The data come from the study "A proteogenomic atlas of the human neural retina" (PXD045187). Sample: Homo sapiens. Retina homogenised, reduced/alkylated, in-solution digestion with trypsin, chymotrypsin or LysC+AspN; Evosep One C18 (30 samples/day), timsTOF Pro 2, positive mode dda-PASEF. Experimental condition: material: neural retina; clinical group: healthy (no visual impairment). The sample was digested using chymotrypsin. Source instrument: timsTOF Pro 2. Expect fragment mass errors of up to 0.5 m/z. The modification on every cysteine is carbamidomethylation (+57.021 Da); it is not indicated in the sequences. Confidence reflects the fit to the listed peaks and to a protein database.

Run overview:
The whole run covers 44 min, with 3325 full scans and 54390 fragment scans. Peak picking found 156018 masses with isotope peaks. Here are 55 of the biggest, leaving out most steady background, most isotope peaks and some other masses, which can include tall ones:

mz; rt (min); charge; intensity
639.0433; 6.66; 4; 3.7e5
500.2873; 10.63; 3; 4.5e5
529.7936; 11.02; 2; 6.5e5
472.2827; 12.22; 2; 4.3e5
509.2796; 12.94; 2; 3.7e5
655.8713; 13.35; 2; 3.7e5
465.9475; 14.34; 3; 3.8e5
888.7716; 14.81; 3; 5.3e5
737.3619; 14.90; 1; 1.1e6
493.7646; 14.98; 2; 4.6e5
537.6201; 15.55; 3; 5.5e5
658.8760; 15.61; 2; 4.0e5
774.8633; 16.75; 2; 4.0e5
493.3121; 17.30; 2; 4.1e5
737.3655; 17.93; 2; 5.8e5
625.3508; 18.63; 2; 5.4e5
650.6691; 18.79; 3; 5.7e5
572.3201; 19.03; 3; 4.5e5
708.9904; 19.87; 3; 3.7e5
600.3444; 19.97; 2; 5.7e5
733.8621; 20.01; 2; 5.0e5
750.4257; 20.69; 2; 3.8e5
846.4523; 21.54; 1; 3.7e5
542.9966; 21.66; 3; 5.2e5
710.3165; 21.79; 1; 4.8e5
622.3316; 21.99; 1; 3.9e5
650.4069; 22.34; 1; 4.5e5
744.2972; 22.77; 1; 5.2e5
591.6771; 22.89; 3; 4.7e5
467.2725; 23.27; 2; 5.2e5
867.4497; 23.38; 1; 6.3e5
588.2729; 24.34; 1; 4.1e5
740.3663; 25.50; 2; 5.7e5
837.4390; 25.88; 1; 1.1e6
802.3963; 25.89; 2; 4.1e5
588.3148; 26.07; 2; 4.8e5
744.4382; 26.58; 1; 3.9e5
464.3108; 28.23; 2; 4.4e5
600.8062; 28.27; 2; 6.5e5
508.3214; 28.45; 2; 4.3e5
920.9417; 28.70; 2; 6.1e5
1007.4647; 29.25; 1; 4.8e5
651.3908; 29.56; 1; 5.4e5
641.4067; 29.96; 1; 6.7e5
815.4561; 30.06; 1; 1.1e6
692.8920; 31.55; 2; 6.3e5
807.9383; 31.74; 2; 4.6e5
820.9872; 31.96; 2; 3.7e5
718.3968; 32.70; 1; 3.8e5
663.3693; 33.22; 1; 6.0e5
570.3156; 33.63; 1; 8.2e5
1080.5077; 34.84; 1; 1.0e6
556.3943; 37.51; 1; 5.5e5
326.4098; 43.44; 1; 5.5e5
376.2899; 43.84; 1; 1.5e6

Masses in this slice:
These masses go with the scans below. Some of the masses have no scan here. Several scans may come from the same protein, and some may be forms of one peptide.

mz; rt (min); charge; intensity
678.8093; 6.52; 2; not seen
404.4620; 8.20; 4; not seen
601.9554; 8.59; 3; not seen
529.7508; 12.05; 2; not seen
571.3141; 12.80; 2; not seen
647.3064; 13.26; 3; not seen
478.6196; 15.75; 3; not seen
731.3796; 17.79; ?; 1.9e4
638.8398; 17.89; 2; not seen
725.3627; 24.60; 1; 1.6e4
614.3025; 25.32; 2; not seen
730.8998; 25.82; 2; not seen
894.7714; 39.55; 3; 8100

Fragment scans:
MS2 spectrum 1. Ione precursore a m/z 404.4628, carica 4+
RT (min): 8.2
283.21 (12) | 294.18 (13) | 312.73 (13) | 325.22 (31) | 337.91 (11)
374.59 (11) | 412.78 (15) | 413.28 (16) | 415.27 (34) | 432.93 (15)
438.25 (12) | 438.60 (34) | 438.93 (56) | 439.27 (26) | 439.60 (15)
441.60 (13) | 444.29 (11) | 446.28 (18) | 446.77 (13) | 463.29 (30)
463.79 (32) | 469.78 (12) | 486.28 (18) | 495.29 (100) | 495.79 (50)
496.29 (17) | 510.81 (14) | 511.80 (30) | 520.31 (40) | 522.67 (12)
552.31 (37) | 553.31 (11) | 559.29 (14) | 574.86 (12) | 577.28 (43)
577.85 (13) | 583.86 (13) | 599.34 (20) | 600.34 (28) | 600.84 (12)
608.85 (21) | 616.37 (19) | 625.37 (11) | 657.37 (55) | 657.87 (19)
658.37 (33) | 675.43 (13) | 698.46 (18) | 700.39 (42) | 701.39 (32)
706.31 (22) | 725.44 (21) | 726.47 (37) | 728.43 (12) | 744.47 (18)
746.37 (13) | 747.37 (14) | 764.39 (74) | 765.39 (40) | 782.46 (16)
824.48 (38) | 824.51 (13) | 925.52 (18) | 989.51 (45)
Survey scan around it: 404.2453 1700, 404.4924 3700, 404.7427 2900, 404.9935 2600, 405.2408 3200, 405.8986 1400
Peaks accounted for:
| m/z | ion |
|---|---|
| 495.29 | y8^2 |
| 764.39 | y6 |
| 438.93 | y11^3 |
| 657.37 | y11^2 |
| 989.51 | y8 |
| 765.39 | y6 13C |
| 552.31 | y9^2 |
| 725.44 | b13^2 |
| 608.85 | y10^2 |
| 747.37 | y6-NH3 |
| 446.77 | y7^2 |
| 746.37 | y6-H2O |
| 294.18 | y2 |
Ranked matches:
1. TEAPLNPKANREKM[Oxidation]	0.99
Protein: Actin, cytoplasmic 2 (ACTG1, P63261) (or a close relative)

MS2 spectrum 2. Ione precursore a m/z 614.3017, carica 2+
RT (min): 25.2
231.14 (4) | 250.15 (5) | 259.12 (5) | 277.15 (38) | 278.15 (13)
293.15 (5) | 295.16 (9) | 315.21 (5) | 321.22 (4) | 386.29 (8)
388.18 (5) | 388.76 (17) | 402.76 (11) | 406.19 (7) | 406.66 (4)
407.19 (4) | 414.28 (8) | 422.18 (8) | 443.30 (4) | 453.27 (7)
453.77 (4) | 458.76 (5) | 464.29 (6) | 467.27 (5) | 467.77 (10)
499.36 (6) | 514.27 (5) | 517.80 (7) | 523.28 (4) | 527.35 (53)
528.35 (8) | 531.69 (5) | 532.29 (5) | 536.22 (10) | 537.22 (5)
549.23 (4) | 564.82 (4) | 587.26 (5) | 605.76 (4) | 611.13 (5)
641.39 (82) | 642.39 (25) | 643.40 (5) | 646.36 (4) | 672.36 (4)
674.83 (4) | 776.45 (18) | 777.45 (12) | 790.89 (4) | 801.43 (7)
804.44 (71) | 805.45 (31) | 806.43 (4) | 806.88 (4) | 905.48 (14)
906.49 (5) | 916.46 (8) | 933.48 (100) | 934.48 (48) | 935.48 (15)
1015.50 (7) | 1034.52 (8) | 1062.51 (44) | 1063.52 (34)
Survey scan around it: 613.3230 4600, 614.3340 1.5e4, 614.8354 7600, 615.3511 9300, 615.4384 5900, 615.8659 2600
Peaks accounted for:
| m/z | ion |
|---|---|
| 933.48 | b8 |
| 641.39 | b6 |
| 804.44 | b7 |
| 527.35 | b5 |
| 934.48 | b8 13C |
| 1062.51 | b9 |
| 277.15 | y2-H2O |
| 1063.52 | b9 13C |
| 805.45 | b7 13C |
| 642.39 | b6 13C |
| 776.45 | a7 |
| 905.48 | a8 |
| 402.76 | b7^2 |
| 295.16 | y2 |
| 916.46 | b8-NH3 |
| 528.35 | b5 13C |
| 1034.52 | a9 |
| 386.29 | a4 |
| 414.28 | b4 |
| 406.19 | y3-H2O |
| 499.36 | a5 |
| 587.26 | y4 |
| 315.21 | b3 |
Ranked matches:
1. SARVINYEEF	0.99
Protein: Tubulin polymerization-promoting protein family member 3 (TPPP3, Q9BW30)

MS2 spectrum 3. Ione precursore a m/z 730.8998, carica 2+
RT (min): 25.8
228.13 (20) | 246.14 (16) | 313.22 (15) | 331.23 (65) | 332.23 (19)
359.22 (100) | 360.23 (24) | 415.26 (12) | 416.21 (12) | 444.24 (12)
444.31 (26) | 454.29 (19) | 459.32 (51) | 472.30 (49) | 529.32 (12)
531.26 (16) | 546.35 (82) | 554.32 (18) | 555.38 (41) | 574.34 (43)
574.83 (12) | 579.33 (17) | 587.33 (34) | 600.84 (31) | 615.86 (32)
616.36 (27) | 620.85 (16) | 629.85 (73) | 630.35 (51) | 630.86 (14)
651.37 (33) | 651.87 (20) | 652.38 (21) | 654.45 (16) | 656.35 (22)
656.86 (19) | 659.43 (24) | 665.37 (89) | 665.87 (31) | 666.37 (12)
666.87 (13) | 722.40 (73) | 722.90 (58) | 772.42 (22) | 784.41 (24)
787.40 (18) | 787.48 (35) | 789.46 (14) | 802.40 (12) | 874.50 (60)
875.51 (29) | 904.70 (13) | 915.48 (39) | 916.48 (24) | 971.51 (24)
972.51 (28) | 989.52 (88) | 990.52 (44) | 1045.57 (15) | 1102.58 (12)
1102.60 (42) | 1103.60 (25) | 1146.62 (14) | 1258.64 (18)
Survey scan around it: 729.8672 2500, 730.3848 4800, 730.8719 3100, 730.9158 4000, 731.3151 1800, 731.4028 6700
Peaks accounted for:
| m/z | ion |
|---|---|
| 359.22 | b4 |
| 665.37 | b13^2 |
| 989.52 | y9 |
| 546.35 | y5 |
| 629.85 | b12^2 |
| 331.23 | y3 |
| 874.50 | y8 |
| 459.32 | y4 |
| 472.30 | b5 |
| 990.52 | y9 13C |
| 1102.60 | y10 |
| 915.48 | b9 |
| 787.48 | y7 |
| 587.33 | b6 |
| 875.51 | y8 13C |
| 972.51 | y9-NH3 |
| 444.31 | a5 |
| 1103.60 | y10 13C |
| 360.23 | b4 13C |
| 659.43 | y6 |
| 916.48 | b9 13C |
| 784.41 | b8-H2O |
| 971.51 | y9-H2O |
| 656.35 | b7-H2O |
| 228.13 | b3-H2O |
| 454.29 | b5-H2O |
| 1258.64 | b12 |
| 246.14 | b3 |
| 313.22 | y3-H2O |
| 802.40 | b8 |
| 529.32 | y5-NH3 |
Ranked matches:
1. TSGIIDSQISKQAL	0.99
Protein: Syntaxin-3 (STX3, Q13277)

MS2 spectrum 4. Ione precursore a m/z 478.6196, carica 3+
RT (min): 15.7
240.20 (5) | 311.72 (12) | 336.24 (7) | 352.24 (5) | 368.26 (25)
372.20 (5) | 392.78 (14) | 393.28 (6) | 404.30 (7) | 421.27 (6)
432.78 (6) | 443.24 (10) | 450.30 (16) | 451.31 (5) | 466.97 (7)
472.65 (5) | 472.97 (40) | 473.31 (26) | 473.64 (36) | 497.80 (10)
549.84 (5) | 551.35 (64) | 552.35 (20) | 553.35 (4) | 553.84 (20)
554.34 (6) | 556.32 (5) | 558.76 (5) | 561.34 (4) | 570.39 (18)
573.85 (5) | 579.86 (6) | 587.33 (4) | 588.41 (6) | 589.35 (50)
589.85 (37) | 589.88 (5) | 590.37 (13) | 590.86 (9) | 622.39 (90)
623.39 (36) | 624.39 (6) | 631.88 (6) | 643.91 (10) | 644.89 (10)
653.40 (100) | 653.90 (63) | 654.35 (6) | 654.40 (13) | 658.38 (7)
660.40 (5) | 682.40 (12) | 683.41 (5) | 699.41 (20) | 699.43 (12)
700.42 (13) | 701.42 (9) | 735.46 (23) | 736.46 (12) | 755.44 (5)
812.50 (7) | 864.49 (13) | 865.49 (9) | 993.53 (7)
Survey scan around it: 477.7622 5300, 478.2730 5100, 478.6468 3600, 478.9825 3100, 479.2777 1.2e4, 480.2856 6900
Peaks accounted for:
| m/z | ion |
|---|---|
| 653.40 | y11^2 |
| 622.39 | y5 |
| 551.35 | y4 |
| 589.35 | y10^2 |
| 472.97 | p-H2O^3 |
| 623.39 | y5 13C |
| 368.26 | y6^2 |
| 735.46 | y6 |
| 699.41 | b6 |
| 553.84 | y9^2 |
| 570.39 | b5 |
| 450.30 | y3 |
| 864.49 | y7 |
| 736.46 | y6 13C |
| 682.40 | b6-NH3 |
| 311.72 | y5^2 |
| 865.49 | y7 13C |
| 993.53 | y8 |
| 812.50 | b7 |
| 432.78 | y7^2 |
| 683.41 | b6-NH3 13C |
| 451.31 | y3 13C |
| 240.20 | b2-NH3 |
Ranked matches:
1. KKALEELATKRF	0.99
Protein: Tubulin polymerization-promoting protein family member 3 (TPPP3, Q9BW30)

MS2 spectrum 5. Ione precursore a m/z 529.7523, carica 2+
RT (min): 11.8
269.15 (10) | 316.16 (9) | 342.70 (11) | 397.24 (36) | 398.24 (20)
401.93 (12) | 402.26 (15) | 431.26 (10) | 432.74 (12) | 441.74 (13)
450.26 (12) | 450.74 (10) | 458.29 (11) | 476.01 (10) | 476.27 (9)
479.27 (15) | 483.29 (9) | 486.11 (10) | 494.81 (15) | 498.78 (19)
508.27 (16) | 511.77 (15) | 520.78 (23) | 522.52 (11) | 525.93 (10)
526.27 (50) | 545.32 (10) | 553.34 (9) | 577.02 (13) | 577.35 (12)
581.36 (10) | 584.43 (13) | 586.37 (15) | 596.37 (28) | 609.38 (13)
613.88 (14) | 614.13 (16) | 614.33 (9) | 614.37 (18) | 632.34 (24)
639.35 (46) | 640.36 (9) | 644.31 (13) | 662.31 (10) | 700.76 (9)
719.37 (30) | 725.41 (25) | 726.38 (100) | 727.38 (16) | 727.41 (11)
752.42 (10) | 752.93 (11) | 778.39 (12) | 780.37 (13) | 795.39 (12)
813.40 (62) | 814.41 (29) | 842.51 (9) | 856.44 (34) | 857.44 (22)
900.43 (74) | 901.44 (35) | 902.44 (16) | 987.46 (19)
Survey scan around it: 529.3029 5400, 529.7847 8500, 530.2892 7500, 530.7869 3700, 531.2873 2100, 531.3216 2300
Peaks accounted for:
| m/z | ion |
|---|---|
| 726.38 | y6 |
| 900.43 | y8 |
| 813.40 | y7 |
| 526.27 | y4 |
| 639.35 | y5 |
| 397.24 | y3 |
| 901.44 | y8 13C |
| 814.41 | y7 13C |
| 520.78 | p-H2O^2 |
| 987.46 | y9 |
| 508.27 | y4-H2O |
| 727.38 | y6 13C |
| 644.31 | b7-H2O |
| 795.39 | y7-H2O |
| 269.15 | y2 |
| 662.31 | b7 |
| 450.74 | y8^2 |
| 640.36 | y5 13C |
Ranked matches:
1. ASSSSLEKSY	0.99
Protein: Actin, cytoplasmic 2 (ACTG1, P63261) (or a close relative)

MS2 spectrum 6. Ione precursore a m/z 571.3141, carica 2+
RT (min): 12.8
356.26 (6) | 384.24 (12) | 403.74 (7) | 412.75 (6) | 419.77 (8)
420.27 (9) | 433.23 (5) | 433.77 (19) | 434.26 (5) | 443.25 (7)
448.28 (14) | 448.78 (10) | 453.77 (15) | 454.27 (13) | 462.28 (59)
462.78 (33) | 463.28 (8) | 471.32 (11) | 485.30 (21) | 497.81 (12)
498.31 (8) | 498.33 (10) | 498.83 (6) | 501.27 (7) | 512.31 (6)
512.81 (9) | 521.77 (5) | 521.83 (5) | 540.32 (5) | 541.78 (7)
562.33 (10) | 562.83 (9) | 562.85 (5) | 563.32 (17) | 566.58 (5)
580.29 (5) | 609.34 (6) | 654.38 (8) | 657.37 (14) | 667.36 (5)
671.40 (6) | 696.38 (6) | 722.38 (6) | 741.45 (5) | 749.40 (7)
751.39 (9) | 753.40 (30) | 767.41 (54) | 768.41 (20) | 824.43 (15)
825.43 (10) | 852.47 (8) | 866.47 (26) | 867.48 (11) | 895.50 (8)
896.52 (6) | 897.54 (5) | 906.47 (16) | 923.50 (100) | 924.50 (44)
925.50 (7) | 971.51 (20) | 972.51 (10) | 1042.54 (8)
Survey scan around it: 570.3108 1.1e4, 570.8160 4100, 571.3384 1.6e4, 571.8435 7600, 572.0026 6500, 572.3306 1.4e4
Peaks accounted for:
| m/z | ion |
|---|---|
| 923.50 | b10 |
| 462.28 | b10^2 |
| 767.41 | b8 |
| 924.50 | b10 13C |
| 866.47 | b9 |
| 485.30 | b5 |
| 971.51 | y10 |
| 433.77 | b9^2 |
| 906.47 | b10-NH3 |
| 657.37 | y7 |
| 384.24 | b8^2 |
| 867.48 | b9 13C |
| 972.51 | y10 13C |
| 562.33 | p-H2O^2 |
| 1042.54 | y11 |
| 895.50 | a10 |
| 749.40 | b8-H2O |
| 356.26 | b4 |
| 521.83 | y11^2 |
Ranked matches:
1. VAGKEPANVGVT	0.99
Protein: Tubulin polymerization-promoting protein family member 3 (TPPP3, Q9BW30)

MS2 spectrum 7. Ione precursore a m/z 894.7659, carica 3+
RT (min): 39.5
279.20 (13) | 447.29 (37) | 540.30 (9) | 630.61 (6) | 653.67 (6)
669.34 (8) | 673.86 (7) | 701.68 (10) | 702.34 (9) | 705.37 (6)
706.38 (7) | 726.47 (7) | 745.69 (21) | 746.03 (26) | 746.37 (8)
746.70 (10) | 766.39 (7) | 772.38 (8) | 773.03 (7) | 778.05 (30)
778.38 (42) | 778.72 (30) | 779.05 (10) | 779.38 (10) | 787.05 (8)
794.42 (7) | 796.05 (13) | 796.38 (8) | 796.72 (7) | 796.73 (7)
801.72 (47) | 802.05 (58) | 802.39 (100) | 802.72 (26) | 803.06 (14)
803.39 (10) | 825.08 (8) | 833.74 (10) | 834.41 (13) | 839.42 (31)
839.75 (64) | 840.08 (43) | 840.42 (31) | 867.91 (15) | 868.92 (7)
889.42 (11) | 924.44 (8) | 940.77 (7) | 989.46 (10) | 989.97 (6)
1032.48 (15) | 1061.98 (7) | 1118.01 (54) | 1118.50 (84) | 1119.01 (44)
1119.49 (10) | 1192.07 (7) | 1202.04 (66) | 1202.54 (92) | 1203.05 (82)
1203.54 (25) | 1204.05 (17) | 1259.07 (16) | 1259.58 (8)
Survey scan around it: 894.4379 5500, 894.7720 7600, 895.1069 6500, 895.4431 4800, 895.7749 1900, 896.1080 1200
Peaks accounted for:
| m/z | ion |
|---|---|
| 802.39 | b14^2 |
| 1202.54 | b22^2 |
| 1118.50 | b20^2 |
| 839.75 | b23^3 |
| 778.38 | b21^3 |
| 447.29 | y4 |
| 746.03 | b20^3 |
| 1259.07 | b23^2 |
| 867.91 | b15^2 |
| 1032.48 | b18^2 |
| 279.20 | y2 |
| 834.41 | y8 |
| 989.46 | b17^2 |
| 924.44 | b16^2 |
| 705.37 | y7 |
Ranked matches:
1. EITGKKTTDEELEEMLESGNPAIF via the M+1 peak	0.90
Protein: Syntaxin-3 (STX3, Q13277)

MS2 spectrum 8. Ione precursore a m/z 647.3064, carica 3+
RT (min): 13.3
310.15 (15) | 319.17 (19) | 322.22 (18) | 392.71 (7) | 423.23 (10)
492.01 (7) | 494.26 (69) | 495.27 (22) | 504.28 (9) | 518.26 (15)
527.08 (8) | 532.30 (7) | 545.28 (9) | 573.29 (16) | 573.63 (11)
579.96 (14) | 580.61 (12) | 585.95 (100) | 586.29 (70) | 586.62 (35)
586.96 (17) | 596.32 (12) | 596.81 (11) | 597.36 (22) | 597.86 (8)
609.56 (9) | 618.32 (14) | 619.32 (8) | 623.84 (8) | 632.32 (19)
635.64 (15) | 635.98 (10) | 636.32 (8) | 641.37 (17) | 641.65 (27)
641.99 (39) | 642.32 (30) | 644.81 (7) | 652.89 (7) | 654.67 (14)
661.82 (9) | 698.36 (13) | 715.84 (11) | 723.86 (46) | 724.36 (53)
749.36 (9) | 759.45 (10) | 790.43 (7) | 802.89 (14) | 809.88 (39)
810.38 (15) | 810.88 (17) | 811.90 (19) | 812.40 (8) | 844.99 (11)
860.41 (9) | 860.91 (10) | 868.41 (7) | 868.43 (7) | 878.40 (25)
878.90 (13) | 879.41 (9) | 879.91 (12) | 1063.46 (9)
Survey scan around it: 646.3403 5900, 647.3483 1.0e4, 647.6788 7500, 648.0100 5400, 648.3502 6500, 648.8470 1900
Peaks accounted for:
| m/z | ion |
|---|---|
| 585.95 | y16^3 |
| 494.26 | b5 |
| 723.86 | y13^2 |
| 809.88 | y15^2 |
| 641.65 | p-H2O^3 |
| 878.40 | y7 or y16^2 |
| 495.27 | b5 13C |
| 319.17 | y2 |
| 322.22 | b3 |
| 573.29 | b6-H2O |
| 618.32 | y5 |
| 596.32 | b12^2 |
| 661.82 | b13^2 |
| 1063.46 | y9 |
| 504.28 | y4 |
| 749.36 | y6 |
| 623.84 | y17^3 |
| 619.32 | y5 13C |
| 790.43 | b8 |
| 868.43 | b17^2 |
| 652.89 | b13-H2O^2 |
Ranked matches:
1. AIHGDPKASGQEMNGKNW	0.99
Protein: Tubulin polymerization-promoting protein family member 3 (TPPP3, Q9BW30)

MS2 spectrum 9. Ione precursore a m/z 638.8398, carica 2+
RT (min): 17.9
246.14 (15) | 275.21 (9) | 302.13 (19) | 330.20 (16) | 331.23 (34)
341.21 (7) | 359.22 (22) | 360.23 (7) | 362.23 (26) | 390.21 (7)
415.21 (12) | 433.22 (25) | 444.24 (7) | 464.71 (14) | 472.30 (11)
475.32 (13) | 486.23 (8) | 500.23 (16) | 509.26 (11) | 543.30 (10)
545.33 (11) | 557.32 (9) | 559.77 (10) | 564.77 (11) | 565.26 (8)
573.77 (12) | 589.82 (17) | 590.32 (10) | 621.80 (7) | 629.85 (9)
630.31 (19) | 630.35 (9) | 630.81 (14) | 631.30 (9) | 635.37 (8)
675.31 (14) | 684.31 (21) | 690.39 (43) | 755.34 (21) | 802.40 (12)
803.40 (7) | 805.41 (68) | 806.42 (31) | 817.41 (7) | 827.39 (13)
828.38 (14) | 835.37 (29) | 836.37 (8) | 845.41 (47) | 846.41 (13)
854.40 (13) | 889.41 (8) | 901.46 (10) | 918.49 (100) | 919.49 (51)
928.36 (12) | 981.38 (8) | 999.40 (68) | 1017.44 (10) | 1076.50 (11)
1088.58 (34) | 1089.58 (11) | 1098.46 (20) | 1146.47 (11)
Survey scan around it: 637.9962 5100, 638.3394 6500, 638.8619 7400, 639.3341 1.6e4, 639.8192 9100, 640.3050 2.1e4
Relative to scan 3, this peptide measures about 184.12 Da lighter. The peaks in common include scan 3's b3, b4, b5 and b8. Shifted by that mass: scan 3's y4 to 275.21 (y2 here), y5 to 362.23 (y3 here), y6 to 475.32 (y4 here), y8 to 690.39 (y6 here), y9 to 805.41 (y7 here).
Peaks accounted for:
| m/z | ion |
|---|---|
| 918.49 | y8 |
| 805.41 | y7 |
| 919.49 | y8 13C |
| 690.39 | y6 |
| 331.23 | a4 |
| 1088.58 | y10 |
| 806.42 | y7 13C |
| 362.23 | y3 |
| 359.22 | b4 |
| 246.14 | b3 |
| 475.32 | y4 |
| 802.40 | b8 |
| 472.30 | b5 |
| 1089.58 | y10 13C |
| 901.46 | y8-NH3 |
| 275.21 | y2 |
| 629.85 | p-H2O^2 |
| 803.40 | b8 13C |
| 444.24 | a5 |
| 341.21 | b4-H2O |
| 360.23 | b4 13C |
Ranked matches:
1. TSGIIDSQISKQ	0.99
Protein: Syntaxin-3 (STX3, Q13277)

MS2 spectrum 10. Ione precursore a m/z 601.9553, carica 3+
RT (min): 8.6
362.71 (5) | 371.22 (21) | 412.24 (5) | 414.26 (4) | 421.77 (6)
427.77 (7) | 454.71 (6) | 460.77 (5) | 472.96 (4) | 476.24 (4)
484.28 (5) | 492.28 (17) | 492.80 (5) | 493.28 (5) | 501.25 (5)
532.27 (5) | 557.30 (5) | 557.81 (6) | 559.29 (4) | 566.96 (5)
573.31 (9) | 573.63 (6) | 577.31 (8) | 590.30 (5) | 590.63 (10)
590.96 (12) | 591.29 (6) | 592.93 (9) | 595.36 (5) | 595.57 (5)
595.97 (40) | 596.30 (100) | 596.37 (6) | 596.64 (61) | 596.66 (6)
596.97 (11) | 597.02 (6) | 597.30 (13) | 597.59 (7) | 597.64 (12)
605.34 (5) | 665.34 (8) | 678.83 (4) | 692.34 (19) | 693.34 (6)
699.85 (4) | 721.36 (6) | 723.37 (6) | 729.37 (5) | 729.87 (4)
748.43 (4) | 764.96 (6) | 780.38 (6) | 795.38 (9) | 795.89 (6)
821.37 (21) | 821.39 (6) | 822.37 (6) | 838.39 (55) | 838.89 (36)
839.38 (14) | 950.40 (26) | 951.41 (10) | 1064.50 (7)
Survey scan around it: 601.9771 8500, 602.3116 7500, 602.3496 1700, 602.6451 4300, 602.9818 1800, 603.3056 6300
Peaks accounted for:
| m/z | ion |
|---|---|
| 596.30 | p-H2O^3 |
| 838.39 | y14^2 |
| 950.40 | y8 |
| 821.37 | y7 |
| 371.22 | b6^2 |
| 692.34 | y6 |
| 492.28 | b8^2 |
| 951.41 | y8 13C |
| 577.31 | y5 |
| 427.77 | b7^2 |
| 723.37 | b6-H2O |
| 693.34 | y6 13C |
| 729.37 | y12^2 |
| 476.24 | b4 |
| 678.83 | b11^2 |
Ranked matches:
1. KSMEKHIEEDEVRSS	0.99
Protein: Syntaxin-3 (STX3, Q13277)

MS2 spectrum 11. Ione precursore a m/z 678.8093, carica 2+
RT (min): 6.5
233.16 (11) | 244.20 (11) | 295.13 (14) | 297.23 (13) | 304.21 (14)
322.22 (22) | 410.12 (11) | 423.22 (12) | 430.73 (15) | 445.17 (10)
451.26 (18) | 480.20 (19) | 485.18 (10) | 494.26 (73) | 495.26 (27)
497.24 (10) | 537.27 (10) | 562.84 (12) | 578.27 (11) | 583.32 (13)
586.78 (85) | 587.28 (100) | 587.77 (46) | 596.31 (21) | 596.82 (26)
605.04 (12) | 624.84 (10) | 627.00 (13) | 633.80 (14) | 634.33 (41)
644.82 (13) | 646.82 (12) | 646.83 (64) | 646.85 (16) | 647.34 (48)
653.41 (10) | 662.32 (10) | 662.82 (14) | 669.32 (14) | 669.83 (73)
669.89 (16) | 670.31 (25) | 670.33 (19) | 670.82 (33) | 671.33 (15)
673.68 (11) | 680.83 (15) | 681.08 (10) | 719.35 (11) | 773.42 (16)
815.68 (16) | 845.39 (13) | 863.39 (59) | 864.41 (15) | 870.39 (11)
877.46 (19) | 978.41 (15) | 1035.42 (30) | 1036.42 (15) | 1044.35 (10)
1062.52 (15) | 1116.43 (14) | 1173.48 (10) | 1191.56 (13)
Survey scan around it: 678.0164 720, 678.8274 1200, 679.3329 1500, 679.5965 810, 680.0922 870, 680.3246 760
Relative to scan 8, the neutral mass is about 583.29 Da lighter. The peaks in common include scan 8's b3 and b5. Shifted by that mass: scan 8's y9 to 480.20 (y4 here).
Peaks accounted for:
| m/z | ion |
|---|---|
| 586.78 | y11^2 |
| 494.26 | b5 |
| 669.83 | p-H2O^2 |
| 863.39 | y8 |
| 634.33 | y12-H2O^2 |
| 1035.42 | y10 |
| 495.26 | b5 13C |
| 322.22 | b3 |
| 480.20 | y4 |
| 877.46 | b9 |
| 773.42 | b8-NH3 |
| 1062.52 | b11 |
| 978.41 | y9 |
| 864.41 | y8 13C |
| 1036.42 | y10 13C |
| 304.21 | b3-H2O |
| 295.13 | y2 |
| 1191.56 | b12 |
| 845.39 | y8-H2O |
| 423.22 | y3 |
| 719.35 | b7 |
| 1173.48 | b12-H2O |
Ranked matches:
1. AIHGDPKASGQEM[Oxidation]	0.99
Protein: Tubulin polymerization-promoting protein family member 3 (TPPP3, Q9BW30)

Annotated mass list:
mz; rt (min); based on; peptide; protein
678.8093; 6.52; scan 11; AIHGDPKASGQEM[Oxidation]; TPPP3
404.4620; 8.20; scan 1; TEAPLNPKANREKM[Oxidation]; ACTG1 (or a close relative)
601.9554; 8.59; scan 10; KSMEKHIEEDEVRSS; STX3
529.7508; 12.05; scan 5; ASSSSLEKSY; ACTG1 (or a close relative)
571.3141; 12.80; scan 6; VAGKEPANVGVT; TPPP3
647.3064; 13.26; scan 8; AIHGDPKASGQEMNGKNW; TPPP3
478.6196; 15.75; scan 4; KKALEELATKRF; TPPP3
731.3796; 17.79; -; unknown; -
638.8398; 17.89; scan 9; TSGIIDSQISKQ; STX3
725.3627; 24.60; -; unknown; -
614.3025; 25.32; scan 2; SARVINYEEF; TPPP3
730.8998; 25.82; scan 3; TSGIIDSQISKQAL; STX3
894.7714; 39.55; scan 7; EITGKKTTDEELEEMLESGNPAIF via the M+1 peak; STX3

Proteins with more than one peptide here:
- Scans 1 and 5: 2 peptides of Actin, cytoplasmic 2 (ACTG1, P63261). These scans cover residues 106-119 and 231-240 of its 375 residues. Each could also come from a close relative.
- Scans 2, 4, 6, 8 and 11: 5 peptides of Tubulin polymerization-promoting protein family member 3 (TPPP3, Q9BW30). These scans cover residues 18-35, 66-87 and 103-114 of its 176 residues.
- Scans 3, 7, 9 and 10: 4 peptides of Syntaxin-3 (STX3, Q13277). These scans cover residues 96-110 and 154-191 of its 289 residues.